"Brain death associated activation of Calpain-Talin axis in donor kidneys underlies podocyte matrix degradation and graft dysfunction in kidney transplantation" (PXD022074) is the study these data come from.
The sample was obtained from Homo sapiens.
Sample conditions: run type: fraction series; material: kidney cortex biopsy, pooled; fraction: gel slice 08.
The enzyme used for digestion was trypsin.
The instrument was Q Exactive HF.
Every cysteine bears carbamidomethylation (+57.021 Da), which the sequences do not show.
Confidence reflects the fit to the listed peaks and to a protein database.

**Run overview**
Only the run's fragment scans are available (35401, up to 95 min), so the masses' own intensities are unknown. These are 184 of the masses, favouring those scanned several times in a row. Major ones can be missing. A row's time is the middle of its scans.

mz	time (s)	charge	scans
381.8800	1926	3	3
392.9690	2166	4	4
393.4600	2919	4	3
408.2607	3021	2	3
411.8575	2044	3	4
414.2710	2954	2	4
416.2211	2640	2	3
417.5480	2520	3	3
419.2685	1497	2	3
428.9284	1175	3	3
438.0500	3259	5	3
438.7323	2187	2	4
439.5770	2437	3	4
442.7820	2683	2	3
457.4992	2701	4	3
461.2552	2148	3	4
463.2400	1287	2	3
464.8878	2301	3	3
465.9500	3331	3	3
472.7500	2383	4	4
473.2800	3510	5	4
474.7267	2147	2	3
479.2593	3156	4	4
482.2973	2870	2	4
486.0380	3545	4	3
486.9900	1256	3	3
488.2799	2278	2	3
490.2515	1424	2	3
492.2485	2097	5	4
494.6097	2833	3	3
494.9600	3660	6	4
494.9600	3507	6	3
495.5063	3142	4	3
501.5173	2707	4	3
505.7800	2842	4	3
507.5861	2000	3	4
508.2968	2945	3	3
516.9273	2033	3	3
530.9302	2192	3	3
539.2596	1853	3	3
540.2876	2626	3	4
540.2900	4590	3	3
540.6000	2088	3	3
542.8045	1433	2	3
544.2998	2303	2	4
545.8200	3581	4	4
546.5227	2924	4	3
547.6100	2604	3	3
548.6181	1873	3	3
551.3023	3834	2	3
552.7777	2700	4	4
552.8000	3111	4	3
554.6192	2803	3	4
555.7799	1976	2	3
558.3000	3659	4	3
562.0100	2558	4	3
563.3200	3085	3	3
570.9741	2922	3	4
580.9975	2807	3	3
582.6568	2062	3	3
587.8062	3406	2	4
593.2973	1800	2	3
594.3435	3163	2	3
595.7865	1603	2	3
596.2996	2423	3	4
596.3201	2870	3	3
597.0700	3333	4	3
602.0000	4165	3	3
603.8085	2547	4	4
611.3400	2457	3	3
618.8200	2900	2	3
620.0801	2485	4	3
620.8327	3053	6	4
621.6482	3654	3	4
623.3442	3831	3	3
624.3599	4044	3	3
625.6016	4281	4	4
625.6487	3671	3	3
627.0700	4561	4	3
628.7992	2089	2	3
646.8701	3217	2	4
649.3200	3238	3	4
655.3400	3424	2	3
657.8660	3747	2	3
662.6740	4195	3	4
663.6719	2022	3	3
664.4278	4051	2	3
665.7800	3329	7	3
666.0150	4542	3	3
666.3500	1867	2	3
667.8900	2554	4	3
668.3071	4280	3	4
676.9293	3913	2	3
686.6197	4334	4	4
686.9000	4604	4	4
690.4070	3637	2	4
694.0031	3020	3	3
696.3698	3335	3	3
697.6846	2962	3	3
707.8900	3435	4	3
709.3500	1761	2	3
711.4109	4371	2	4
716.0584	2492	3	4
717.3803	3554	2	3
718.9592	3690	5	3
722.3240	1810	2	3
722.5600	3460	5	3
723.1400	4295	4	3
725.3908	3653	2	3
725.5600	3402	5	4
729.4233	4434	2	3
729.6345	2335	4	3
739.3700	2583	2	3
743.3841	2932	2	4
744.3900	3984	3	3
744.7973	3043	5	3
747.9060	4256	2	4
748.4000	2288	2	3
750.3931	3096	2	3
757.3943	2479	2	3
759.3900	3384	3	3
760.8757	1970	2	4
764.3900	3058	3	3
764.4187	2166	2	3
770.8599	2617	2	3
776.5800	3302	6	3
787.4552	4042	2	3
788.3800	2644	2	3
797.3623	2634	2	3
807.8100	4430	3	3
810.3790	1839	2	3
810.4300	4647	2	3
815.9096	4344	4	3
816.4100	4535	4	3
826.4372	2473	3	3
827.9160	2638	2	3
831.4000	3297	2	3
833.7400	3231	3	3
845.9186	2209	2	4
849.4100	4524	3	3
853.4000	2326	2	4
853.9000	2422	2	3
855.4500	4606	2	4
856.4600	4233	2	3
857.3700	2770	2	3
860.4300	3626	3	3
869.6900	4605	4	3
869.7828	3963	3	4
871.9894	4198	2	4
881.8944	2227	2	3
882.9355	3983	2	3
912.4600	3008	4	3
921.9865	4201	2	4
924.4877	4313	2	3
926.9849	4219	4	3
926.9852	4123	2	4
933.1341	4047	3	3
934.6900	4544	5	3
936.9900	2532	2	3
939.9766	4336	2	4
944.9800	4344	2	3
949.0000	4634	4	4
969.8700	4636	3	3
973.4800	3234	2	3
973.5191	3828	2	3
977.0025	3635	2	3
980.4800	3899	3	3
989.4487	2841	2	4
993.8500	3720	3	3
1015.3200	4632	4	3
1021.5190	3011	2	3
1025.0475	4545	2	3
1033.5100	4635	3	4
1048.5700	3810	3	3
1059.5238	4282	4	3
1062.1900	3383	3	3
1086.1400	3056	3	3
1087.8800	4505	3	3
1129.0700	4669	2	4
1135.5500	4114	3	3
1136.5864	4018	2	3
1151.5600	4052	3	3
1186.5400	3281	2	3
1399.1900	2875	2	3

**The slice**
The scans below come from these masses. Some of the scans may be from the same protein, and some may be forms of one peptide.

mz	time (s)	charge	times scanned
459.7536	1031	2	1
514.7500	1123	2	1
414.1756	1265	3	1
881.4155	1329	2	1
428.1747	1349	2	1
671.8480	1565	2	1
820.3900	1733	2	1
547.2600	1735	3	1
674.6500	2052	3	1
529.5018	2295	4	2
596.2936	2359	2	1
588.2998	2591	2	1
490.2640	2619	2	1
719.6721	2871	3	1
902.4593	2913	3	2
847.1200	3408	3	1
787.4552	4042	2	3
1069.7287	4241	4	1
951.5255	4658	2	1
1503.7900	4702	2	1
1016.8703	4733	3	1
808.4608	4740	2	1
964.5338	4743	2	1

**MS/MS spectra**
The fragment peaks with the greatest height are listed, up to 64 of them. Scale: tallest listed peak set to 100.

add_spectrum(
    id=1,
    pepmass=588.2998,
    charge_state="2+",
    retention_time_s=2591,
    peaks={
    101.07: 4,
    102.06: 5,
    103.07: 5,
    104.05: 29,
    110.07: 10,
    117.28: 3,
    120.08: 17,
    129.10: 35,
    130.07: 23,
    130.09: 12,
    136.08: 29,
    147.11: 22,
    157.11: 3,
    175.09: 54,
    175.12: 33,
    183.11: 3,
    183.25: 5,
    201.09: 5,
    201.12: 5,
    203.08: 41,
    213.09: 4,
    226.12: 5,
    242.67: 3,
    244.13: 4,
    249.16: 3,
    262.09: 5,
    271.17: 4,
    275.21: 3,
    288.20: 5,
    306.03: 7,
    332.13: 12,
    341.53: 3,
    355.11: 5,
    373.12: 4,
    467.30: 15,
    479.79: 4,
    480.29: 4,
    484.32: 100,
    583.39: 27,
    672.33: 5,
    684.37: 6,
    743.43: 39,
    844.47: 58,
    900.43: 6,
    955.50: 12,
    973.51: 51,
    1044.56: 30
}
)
Rank 1: MAETCVPVLR
Estimated confidence: very high
Protein: Uromodulin (UMOD, P07911)
What each peak is: Imm-E (102.06), Imm-M (104.05), y1-18 (157.11), a2 (175.09), y1 (175.12), int AE (201.09), b2 (203.08), int TC (262.09), y2-17 (271.17), y2 (288.20), b3 (332.13), y4-17 (467.30), y4 (484.32), y5 (583.39), y6 (743.43), y7 (844.47), y8-18 (955.50), y8 (973.51), y9 (1044.56)

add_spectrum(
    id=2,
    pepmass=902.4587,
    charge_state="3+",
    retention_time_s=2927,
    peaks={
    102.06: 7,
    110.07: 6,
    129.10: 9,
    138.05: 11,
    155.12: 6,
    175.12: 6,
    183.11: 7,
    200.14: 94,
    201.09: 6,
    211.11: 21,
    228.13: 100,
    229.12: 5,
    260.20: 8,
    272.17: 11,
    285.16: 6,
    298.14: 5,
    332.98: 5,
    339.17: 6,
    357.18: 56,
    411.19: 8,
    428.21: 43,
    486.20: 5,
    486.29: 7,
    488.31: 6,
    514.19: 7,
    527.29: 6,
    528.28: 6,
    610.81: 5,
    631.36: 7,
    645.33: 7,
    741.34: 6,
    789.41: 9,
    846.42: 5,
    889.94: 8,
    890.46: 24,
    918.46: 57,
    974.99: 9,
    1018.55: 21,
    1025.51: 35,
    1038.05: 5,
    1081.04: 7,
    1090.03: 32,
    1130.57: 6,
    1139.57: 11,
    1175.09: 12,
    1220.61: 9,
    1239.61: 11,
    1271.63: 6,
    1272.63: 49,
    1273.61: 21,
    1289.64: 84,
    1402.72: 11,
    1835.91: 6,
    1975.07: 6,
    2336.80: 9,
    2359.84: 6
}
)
Rank 1: QVTAQDIRNKVMNSSNQLCEQLK via the M+1 peak
Estimated confidence: very low
Alternatives: INGDKTDYLTVDQLVSFLNEHQR, very low; QVTAQDIRNKVMNSSN[+0.9840]QLCEQLK, very low
Protein: Enhancer of filamentation 1 (NEDD9, Q14511), if the peptide is right
What each peak is, assuming the first: Imm-E (102.06), y1-18 (129.10), a2 (200.14), b2-17 (211.11), b2 (228.13), y2 (260.20), y5(2+) (339.17), int QDI (357.18), int AQDI (428.21), b5 (528.28), y7 (918.46), y16(2+) (974.99)

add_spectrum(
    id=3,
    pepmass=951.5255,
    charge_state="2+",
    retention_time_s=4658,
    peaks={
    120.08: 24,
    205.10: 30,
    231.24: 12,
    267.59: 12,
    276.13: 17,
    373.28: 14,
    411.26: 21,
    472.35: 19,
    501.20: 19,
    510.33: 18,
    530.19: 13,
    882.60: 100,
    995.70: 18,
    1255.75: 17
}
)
Rank 1: FGAQNEEMLPSILVLLK
Estimated confidence: high
Protein: Coatomer subunit gamma-1 (COPG1, Q9Y678)
What each peak is: Imm-F (120.08), b2 (205.10), b3 (276.13), y3 (373.28), int LPSI (411.26), y4 (472.35), b5-17 (501.20), int PSILV (510.33), y8 (882.60), y9 (995.70), y11 (1255.75)

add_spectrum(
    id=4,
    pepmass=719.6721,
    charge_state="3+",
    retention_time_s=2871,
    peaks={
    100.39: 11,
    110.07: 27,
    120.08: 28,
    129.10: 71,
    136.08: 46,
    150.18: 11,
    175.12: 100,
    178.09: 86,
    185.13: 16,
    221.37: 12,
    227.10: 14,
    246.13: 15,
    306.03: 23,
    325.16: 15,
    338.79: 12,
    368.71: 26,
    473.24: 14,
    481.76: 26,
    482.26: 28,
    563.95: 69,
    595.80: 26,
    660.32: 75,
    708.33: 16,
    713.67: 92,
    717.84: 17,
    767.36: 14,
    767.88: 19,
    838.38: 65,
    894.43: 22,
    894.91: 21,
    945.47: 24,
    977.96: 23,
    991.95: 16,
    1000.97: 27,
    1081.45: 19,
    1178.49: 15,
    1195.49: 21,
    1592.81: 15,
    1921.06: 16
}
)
Rank 1: [+42.0106]-YFDRVDENNPEYLRER
Estimated confidence: low
Protein: Alpha-adducin (ADD1, P35611), if the peptide is right
What each peak is: Imm-F (120.08), Imm-Y (136.08), y1 (175.12), a1 (178.09), int PE (227.10), a2 (325.16), y5(2+) (368.71), y7-17(2+) (473.24), y7(2+) (481.76), y7(2+) iso1 (482.26), y13(3+) (563.95), y9(2+) (595.80), y10(2+) (660.32), precursor-18(3+) (713.67), y11(2+) (717.84), y12(2+) (767.36), b6 (838.38), y14-17(2+) (894.43), y7-17 (945.47), b15(2+) (991.95), b8 (1081.45), b9-17 (1178.49), b9 (1195.49)

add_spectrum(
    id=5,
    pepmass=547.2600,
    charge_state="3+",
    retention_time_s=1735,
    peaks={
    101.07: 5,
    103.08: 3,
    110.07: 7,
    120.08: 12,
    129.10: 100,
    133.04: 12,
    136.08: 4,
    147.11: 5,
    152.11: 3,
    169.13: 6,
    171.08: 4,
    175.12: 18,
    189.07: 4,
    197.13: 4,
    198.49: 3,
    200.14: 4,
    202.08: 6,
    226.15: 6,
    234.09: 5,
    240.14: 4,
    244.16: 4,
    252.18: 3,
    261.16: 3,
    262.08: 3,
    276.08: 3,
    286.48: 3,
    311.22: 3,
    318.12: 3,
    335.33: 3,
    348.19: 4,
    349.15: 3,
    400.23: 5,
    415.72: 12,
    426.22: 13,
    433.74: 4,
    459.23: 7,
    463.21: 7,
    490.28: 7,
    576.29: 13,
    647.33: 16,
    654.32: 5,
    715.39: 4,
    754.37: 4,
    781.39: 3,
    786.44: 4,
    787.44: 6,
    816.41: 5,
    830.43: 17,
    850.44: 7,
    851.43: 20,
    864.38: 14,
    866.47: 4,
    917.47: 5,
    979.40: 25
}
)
Rank 1: CTSNFLSPEKQNSK
Estimated confidence: high
Protein: Sortilin (SORT1, Q99523)
What each peak is: Imm-Q (101.07), Imm-F (120.08), y1-18 (129.10), a1 (133.04), y1 (147.11), a2 (234.09), b2 (262.08), y3 (348.19), y7(2+) (415.72), y8(2+) (459.23), y7 (830.43), y8 (917.47)

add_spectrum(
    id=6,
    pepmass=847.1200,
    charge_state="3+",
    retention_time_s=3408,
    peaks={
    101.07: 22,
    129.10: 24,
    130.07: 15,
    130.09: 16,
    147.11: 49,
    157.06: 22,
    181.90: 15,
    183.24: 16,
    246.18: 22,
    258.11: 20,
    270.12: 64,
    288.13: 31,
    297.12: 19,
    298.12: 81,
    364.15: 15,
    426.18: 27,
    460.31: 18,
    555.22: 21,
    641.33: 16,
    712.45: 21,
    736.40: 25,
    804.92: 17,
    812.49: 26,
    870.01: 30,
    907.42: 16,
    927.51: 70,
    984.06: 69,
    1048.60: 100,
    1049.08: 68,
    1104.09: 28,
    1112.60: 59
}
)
Rank 1: EWQELDDAEKVQREPLLTLVK
Estimated confidence: very high
Protein: 26S proteasome non-ATPase regulatory subunit 2 (PSMD2, Q13200)
What each peak is: Imm-Q (101.07), y1-18 (129.10), y1-17 (130.09), y1 (147.11), y2 (246.18), int QE (258.11), a2 (288.13), b2-18 (298.12), b3-18 (426.18), y4 (460.31), b4-18 (555.22), y12(2+) (712.45), y14(2+) (812.49), y15(2+) (870.01), y16(2+) (927.51), y17(2+) (984.06), y18(2+) (1048.60), y19-17(2+) (1104.09), y19(2+) (1112.60)

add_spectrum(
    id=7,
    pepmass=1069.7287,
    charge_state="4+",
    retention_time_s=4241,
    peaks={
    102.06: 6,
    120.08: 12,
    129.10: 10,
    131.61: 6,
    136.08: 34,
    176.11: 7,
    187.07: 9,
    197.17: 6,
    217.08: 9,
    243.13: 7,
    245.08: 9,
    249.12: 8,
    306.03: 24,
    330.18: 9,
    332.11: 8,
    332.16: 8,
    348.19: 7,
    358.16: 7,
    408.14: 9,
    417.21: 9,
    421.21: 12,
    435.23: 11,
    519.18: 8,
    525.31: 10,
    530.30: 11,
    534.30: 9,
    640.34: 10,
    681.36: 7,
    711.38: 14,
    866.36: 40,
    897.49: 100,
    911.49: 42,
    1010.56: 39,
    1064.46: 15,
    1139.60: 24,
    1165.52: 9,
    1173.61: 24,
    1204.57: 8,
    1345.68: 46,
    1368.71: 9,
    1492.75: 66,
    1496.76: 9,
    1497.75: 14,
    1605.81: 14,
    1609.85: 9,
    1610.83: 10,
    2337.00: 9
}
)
Rank 1: FTVKDCDPTTGETDDEGYEDEYVLEDLEVTVADHIQK
Estimated confidence: high
Protein: Coatomer subunit gamma-1 (COPG1, Q9Y678)
What each peak is: Imm-E (102.06), Imm-F (120.08), y1-18 (129.10), Imm-Y (136.08), b2 (249.12), b3-18 (330.18), int TDD (332.11), b3 (348.19), int LED (358.16), int KDCD (519.18), y4 (525.31), y5 (640.34), y6 (711.38), b7 (866.36), y8 (911.49), y9 (1010.56), b9 (1064.46), y10 (1139.60), b10 (1165.52), y20(2+) (1204.57), y13 (1496.76), y13 iso1 (1497.75), y14 (1609.85)

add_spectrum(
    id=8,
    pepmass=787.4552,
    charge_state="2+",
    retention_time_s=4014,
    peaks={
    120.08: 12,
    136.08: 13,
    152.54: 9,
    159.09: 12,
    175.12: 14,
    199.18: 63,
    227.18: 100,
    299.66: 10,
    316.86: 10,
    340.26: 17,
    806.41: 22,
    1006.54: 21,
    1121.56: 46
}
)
Rank 1: LLLLDTVTMQVTAR
Estimated confidence: high
Protein: Coatomer subunit gamma-1 (COPG1, Q9Y678)
What each peak is: y1 (175.12), a2 (199.18), b2 (227.18), b3 (340.26), y7 (806.41), y9 (1006.54), y10 (1121.56)

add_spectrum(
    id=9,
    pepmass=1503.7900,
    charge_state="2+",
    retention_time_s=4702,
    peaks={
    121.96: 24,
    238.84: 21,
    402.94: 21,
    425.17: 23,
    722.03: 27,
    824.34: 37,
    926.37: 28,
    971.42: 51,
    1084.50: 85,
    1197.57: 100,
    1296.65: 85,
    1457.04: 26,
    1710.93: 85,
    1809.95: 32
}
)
Rank 1: VNSEQEHFLIVPFGLLYSEVTASSLVK
Estimated confidence: low
Protein: Alpha-adducin (ADD1, P35611), if the peptide is right
What each peak is: b7 (824.34), b8 (971.42), b9 (1084.50), b10 (1197.57), b11 (1296.65), y16 (1710.93), y17 (1809.95)

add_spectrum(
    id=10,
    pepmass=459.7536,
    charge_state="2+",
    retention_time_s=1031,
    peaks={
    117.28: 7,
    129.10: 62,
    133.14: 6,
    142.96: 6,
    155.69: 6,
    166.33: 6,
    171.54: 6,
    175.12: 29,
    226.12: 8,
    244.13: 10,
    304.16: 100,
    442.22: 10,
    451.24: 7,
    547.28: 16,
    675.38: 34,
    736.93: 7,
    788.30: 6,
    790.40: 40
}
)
Rank 1: KDVDKGTR
Estimated confidence: high
Protein: Kelch domain-containing protein 4 (KLHDC4, Q8TBB5)
What each peak is: y1 (175.12), b2-18 (226.12), b2 (244.13), precursor-17(2+) (451.24), y6 (675.38), y7 (790.40)

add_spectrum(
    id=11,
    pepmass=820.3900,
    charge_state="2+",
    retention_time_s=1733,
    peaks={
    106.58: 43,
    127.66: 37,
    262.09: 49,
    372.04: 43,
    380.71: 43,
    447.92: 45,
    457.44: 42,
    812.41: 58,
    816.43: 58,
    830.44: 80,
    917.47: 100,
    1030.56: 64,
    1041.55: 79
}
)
Same neutral mass as scan 5, in a different charge state and at about the same time. Shared peaks include that scan's b2, y7 and y8.
Rank 1: CTSNFLSPEKQNSK
Estimated confidence: high
Protein: Sortilin (SORT1, Q99523)
What each peak is: b2 (262.09), y7-18 (812.41), y7 (830.44), y8 (917.47), y9 (1030.56)

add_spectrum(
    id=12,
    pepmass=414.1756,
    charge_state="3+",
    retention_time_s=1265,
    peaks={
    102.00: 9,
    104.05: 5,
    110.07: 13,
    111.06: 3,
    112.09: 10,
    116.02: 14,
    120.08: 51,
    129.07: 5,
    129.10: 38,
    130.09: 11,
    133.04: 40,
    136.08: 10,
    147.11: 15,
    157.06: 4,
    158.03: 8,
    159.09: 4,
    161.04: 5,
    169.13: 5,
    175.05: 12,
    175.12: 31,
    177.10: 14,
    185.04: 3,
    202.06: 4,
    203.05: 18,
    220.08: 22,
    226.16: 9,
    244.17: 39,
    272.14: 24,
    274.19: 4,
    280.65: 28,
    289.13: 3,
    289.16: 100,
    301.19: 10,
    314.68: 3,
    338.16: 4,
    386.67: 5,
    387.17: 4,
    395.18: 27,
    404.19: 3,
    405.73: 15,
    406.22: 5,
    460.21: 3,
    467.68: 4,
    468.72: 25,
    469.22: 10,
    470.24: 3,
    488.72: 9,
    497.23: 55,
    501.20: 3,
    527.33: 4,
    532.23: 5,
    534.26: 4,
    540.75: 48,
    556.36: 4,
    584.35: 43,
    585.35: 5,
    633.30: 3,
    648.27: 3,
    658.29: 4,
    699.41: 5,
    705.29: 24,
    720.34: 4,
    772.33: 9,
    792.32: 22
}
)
Rank 1: CSGFNDRDNR
Estimated confidence: very high
Protein: Uromodulin (UMOD, P07911)
What each peak is: Imm-R-17 (112.09), Imm-F (120.08), a1 (133.04), y1 (175.12), a2 (220.08), y2-17 (272.14), y4(2+) (280.65), y2 (289.16), y5(2+) (338.16), y6-17(2+) (386.67), y3-17 (387.17), y6(2+) (395.18), y3 (404.19), y7-17(2+) (460.21), b8-18(2+) (467.68), y7(2+) (468.72), y8-17(2+) (488.72), y8(2+) (497.23), y9-17(2+) (532.23), y9(2+) (540.75), y5-17 (658.29), y6-17 (772.33)

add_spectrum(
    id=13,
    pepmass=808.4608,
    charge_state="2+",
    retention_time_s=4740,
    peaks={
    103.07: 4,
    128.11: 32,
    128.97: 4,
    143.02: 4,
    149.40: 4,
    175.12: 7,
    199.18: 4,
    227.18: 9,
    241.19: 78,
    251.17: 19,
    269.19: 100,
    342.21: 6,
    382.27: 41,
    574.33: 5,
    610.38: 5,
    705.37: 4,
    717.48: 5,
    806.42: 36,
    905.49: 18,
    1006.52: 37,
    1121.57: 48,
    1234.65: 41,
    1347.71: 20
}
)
Against scan 8, the neutral mass is about 42.01 Da heavier. Shared peaks include that scan's y1, y7, y9 and y10. Shifted by that mass: that scan's b2 to 269.19, b3 to 382.27.
Rank 1: [+42.0106]-LLLLDTVTMQVTAR
Estimated confidence: high
Protein: Coatomer subunit gamma-1 (COPG1, Q9Y678)
What each peak is: a1 (128.11), y1 (175.12), int LL-28 (199.18), int LL (227.18), a2 (241.19), b2-18 (251.17), b2 (269.19), b3 (382.27), y5 (574.33), b5 (610.38), y6 (705.37), y7 (806.42), y8 (905.49), y9 (1006.52), y10 (1121.57), y11 (1234.65), y12 (1347.71)

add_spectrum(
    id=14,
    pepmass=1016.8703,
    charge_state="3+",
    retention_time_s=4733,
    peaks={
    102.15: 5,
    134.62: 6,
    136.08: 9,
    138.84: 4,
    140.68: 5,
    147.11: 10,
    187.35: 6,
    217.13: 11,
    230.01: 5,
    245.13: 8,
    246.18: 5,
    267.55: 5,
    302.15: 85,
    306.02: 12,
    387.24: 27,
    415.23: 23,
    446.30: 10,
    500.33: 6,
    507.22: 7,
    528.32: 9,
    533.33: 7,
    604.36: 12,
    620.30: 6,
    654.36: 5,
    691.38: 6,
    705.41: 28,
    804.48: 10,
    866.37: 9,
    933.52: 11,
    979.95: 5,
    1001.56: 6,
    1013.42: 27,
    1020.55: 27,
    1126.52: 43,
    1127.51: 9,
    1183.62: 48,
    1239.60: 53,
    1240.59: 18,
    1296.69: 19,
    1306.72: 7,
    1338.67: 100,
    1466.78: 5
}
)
Rank 1: [+42.0106]-VNSEQEHFLIVPFGLLYSEVTASSLVK
Estimated confidence: moderate
Protein: Alpha-adducin (ADD1, P35611), if the peptide is right
What each peak is: Imm-Y (136.08), y1 (147.11), int PF-28 (217.13), int PF (245.13), y2 (246.18), int PFG (302.15), int PFGL (415.23), y4 (446.30), b8(2+) (507.22), int PFGLL (528.32), y5 (533.33), y6 (604.36), b10(2+) (620.30), int PFGLLY (691.38), y7 (705.41), y8 (804.48), b7 (866.37), y9 (933.52), b8 (1013.42), y10 (1020.55), b9 (1126.52), y11 (1183.62), b10 (1239.60), y12 (1296.69), b11 (1338.67)

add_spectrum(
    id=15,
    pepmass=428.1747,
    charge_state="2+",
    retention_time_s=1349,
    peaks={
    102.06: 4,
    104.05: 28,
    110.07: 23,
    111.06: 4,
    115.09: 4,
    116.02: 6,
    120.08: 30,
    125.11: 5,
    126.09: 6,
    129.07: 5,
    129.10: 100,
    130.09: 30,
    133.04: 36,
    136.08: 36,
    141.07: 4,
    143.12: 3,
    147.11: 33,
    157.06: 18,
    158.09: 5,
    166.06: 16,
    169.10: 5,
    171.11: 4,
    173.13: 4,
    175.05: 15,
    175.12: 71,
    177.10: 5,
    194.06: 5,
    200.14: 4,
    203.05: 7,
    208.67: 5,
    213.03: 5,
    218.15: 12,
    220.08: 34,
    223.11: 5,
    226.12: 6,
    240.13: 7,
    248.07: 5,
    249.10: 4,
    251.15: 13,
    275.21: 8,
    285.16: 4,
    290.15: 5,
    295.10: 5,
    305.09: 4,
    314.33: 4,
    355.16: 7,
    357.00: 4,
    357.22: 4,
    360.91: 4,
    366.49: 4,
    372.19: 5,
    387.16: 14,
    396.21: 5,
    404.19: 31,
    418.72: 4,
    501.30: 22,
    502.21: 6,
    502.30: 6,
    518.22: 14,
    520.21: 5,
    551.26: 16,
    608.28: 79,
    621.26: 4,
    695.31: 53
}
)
Rank 1: CSGFNDR
Estimated confidence: very high
Protein: Uromodulin (UMOD, P07911)
What each peak is: Imm-F (120.08), a1 (133.04), y1-17 (158.09), y1 (175.12), a2 (220.08), b2 (248.07), y2 (290.15), b3 (305.09), y3-17 (387.16), y3 (404.19), y4 (551.26), y5 (608.28), y6 (695.31)

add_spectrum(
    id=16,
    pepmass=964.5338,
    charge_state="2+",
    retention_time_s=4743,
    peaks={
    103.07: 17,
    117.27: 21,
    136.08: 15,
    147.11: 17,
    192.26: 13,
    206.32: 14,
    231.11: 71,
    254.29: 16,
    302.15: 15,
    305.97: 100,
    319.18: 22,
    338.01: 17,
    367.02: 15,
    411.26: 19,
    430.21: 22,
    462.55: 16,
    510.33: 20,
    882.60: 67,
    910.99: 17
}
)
Rank 1: [+26.0157]-FGAQNEEMLPSILVLLK
Estimated confidence: low
Protein: Coatomer subunit gamma-1 (COPG1, Q9Y678), if the peptide is right
What each peak is: y1 (147.11), b2 (231.11), b3 (302.15), int LPSI (411.26), b4 (430.21), int PSILV (510.33), y8 (882.60)

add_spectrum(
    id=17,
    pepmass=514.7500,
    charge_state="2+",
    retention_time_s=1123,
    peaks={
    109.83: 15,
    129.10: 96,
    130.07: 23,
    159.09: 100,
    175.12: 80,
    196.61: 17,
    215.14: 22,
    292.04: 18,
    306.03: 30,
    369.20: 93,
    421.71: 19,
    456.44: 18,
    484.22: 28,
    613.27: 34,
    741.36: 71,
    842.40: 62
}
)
Rank 1: WTKEDGHR
Estimated confidence: very high
Protein: Alpha-adducin (ADD1, P35611)
What each peak is: Imm-W (159.09), y1 (175.12), y3 (369.20), y7(2+) (421.71), y4 (484.22), y5 (613.27), y6 (741.36), y7 (842.40)

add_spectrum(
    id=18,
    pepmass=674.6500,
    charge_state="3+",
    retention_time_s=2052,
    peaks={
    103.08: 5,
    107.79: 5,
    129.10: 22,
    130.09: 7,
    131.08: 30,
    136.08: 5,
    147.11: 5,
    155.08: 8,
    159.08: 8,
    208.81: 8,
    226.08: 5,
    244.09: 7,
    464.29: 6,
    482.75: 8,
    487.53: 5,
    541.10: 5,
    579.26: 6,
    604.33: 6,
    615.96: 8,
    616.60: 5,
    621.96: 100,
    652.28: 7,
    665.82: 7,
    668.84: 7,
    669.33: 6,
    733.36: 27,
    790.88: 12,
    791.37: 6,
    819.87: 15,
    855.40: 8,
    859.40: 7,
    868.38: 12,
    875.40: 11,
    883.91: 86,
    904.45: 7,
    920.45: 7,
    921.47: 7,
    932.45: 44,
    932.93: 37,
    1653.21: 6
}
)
Rank 1: SAPGEDEECGRVRDFVAK
Estimated confidence: very high
Protein: Sortilin (SORT1, Q99523)
What each peak is: y1-18 (129.10), y1-17 (130.09), a2 (131.08), y1 (147.11), int PG (155.08), b2 (159.08), y4 (464.29), y10(2+) (604.33), y16(3+) (621.96), y11(2+) (668.84), y12(2+) (733.36), y13(2+) (790.88), y14(2+) (855.40), y15-17(2+) (875.40), y15(2+) (883.91), y16(2+) (932.45)

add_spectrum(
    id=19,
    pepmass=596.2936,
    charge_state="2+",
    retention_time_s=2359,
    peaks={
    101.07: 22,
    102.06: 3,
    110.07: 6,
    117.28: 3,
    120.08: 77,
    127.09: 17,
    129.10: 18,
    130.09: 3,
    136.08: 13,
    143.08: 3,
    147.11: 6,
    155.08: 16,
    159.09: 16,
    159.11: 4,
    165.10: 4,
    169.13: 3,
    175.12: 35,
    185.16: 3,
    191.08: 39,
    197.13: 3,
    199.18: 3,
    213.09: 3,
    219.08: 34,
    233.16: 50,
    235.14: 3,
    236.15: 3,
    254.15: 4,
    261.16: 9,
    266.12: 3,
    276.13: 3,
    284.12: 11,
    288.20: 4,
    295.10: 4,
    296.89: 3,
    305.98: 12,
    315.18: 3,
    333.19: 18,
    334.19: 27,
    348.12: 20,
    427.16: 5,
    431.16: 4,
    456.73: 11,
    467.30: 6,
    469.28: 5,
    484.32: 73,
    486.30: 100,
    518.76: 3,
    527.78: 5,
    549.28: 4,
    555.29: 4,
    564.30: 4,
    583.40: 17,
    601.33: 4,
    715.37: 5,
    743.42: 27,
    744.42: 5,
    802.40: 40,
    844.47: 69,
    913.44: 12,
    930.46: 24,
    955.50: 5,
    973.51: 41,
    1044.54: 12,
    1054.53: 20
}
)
Compared with scan 1, the neutral mass is about 15.99 Da heavier. Shared peaks include that scan's y1, y2, y4, y5, y6, y7, y8 and y9. Moved by the same mass: that scan's b2 to 219.08, b3 to 348.12.
Rank 1: M[+15.9949]AETCVPVLR
Estimated confidence: high
Protein: Uromodulin (UMOD, P07911)
What each peak is: Imm-E (102.06), b2-64 (155.08), y1 (175.12), a2 (191.08), b2 (219.08), b3-64 (284.12), y2 (288.20), b3 (348.12), b4-18 (431.16), y4-17 (467.30), y4 (484.32), precursor-64(2+) (564.30), y5 (583.40), y6 (743.42), y7 (844.47), y8-18 (955.50), y8 (973.51), y9 (1044.54)
Probably co-isolated: LFQSNDPTLR, charge 2, m/z 595.81; its peaks: b2 (261.16), y4 (486.30), y5 (601.33), y6 (715.37), y7 (802.40), y8 (930.46)

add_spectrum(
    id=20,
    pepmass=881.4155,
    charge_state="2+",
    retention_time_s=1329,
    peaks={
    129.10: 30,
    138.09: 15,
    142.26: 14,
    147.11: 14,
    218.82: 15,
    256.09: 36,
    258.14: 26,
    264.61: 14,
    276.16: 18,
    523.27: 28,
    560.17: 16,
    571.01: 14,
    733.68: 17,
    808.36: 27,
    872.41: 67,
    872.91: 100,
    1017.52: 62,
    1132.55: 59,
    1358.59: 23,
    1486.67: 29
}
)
Rank 1: GSEENLDEAREQKEK
Estimated confidence: high
Protein: Alpha-adducin (ADD1, P35611)
What each peak is: y1-18 (129.10), y1 (147.11), b3-18 (256.09), y2-18 (258.14), y2 (276.16), b14(2+) (808.36), precursor-18(2+) (872.41), precursor-17(2+) (872.91), y8 (1017.52), y9 (1132.55), b12 (1358.59), b13 (1486.67)

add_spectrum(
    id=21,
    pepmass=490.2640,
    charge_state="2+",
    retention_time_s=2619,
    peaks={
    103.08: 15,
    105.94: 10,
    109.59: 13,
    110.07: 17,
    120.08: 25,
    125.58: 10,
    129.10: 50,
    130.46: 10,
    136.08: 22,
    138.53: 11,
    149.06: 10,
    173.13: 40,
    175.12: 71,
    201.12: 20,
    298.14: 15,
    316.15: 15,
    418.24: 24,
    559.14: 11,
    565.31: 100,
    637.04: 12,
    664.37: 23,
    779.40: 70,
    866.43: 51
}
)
Rank 1: LSDVFGSVR
Estimated confidence: very high
Protein: General transcription factor 3C polypeptide 4 (GTF3C4, Q9UKN8)
What each peak is: Imm-F (120.08), a2 (173.13), y1 (175.12), b2 (201.12), b3-18 (298.14), b3 (316.15), y4 (418.24), y5 (565.31), y6 (664.37), y7 (779.40), y8 (866.43)

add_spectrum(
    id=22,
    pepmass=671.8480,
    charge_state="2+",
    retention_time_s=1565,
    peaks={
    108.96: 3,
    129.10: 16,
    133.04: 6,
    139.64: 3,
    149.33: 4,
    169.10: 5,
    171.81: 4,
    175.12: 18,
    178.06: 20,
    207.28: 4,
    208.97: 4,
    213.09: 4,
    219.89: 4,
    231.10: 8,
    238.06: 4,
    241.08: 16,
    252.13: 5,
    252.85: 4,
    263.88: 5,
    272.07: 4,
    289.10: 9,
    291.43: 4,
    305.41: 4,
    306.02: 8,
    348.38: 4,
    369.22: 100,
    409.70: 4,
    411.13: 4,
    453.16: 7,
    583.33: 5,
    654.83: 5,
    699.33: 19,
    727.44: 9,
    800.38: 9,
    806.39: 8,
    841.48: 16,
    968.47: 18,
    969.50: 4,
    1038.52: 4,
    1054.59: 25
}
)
Rank 1: CQGGVNPVREVK
Estimated confidence: high
Protein: Sortilin (SORT1, Q99523)
What each peak is: y1-18 (129.10), a1 (133.04), b2-17 (272.07), b2 (289.10), y11-17(2+) (583.33), y6 (727.44), y7 (841.48), b9 (968.47), y10 (1054.59)

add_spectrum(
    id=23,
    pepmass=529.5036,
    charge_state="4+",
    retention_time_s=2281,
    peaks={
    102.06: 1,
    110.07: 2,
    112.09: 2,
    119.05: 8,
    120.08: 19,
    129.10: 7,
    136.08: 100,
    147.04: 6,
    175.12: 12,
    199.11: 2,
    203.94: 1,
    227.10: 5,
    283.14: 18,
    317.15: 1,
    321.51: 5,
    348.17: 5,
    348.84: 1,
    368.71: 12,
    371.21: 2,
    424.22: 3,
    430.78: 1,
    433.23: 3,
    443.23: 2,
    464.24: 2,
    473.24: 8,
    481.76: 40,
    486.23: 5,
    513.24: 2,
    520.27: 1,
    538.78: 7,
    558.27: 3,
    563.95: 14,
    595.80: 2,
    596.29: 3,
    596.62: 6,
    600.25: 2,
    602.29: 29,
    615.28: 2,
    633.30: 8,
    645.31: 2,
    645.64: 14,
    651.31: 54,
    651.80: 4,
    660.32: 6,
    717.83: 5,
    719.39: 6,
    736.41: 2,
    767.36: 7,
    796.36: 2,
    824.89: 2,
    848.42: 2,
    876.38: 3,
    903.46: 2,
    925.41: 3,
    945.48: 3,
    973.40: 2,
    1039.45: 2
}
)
Rank 1: YFDRVDENNPEYLRER
Estimated confidence: very high
Protein: Alpha-adducin (ADD1, P35611)
What each peak is: Imm-E (102.06), Imm-R-17 (112.09), Imm-F (120.08), Imm-Y (136.08), y1 (175.12), int PE-28 (199.11), int PE (227.10), a2 (283.14), y7(3+) (321.51), y5(2+) (368.71), int DRV (371.21), y6-18(2+) (424.22), y6(2+) (433.23), y3-17 (443.23), y7-17(2+) (473.24), y7(2+) (481.76), int DRVD (486.23), y8(2+) (538.78), y13(3+) (563.95), y9(2+) (595.80), y14(3+) (602.29), y15(3+) (651.31), y10-17(2+) (651.80), y10(2+) (660.32), y11(2+) (717.83), y5-17 (719.39), y5 (736.41), y12(2+) (767.36), b6 (796.36), y6-17 (848.42), b7 (925.41), y7-17 (945.48), b8 (1039.45)

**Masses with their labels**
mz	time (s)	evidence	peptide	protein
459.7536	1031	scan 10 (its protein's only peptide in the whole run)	KDVDKGTR	KLHDC4 (rests on one peptide)
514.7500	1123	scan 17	WTKEDGHR	ADD1
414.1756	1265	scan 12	CSGFNDRDNR	UMOD
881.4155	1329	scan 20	GSEENLDEAREQKEK	ADD1
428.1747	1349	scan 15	CSGFNDR	UMOD
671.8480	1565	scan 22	CQGGVNPVREVK	SORT1
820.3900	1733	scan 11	CTSNFLSPEKQNSK	SORT1
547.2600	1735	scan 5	CTSNFLSPEKQNSK	SORT1
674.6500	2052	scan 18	SAPGEDEECGRVRDFVAK	SORT1
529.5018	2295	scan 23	YFDRVDENNPEYLRER	ADD1
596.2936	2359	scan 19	M[+15.9949]AETCVPVLR	UMOD
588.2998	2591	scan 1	MAETCVPVLR	UMOD
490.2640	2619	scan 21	LSDVFGSVR	GTF3C4
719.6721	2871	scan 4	[+42.0106]-YFDRVDENNPEYLRER (uncertain)	ADD1, if the peptide is right
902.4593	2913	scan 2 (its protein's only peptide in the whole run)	QVTAQDIRNKVMNSSNQLCEQLK via the M+1 peak (only a guess)	NEDD9, if the peptide is right (rests on one peptide)
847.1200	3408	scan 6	EWQELDDAEKVQREPLLTLVK	PSMD2
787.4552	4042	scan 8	LLLLDTVTMQVTAR	COPG1
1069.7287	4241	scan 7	FTVKDCDPTTGETDDEGYEDEYVLEDLEVTVADHIQK	COPG1
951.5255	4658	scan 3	FGAQNEEMLPSILVLLK	COPG1
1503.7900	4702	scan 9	VNSEQEHFLIVPFGLLYSEVTASSLVK (uncertain)	ADD1, if the peptide is right
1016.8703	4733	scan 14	[+42.0106]-VNSEQEHFLIVPFGLLYSEVTASSLVK (uncertain)	ADD1, if the peptide is right
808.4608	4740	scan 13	[+42.0106]-LLLLDTVTMQVTAR	COPG1
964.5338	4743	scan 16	[+26.0157]-FGAQNEEMLPSILVLLK (only a guess)	COPG1, if the peptide is right

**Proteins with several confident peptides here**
- Scans 1, 12, 15 and 19: 3 peptides of Uromodulin (UMOD, P07911). These scans cover residues 213-222 and 366-375 of its 640 residues.
- Scans 3, 7, 8 and 13: 3 peptides of Coatomer subunit gamma-1 (COPG1, Q9Y678). These scans cover residues 498-514, 730-766 and 846-859 of its 874 residues. Scan 16 may belong here too.
- Scans 5, 11, 18 and 22: 3 peptides of Sortilin (SORT1, Q99523). These scans cover residues 78-95, 723-734 and 740-753 of its 831 residues.
- Scans 17, 20 and 23: 3 peptides of Alpha-adducin (ADD1, P35611). These scans cover residues 24-39, 472-479 and 585-599 of its 737 residues. Scans 4, 9 and 14 may belong here too.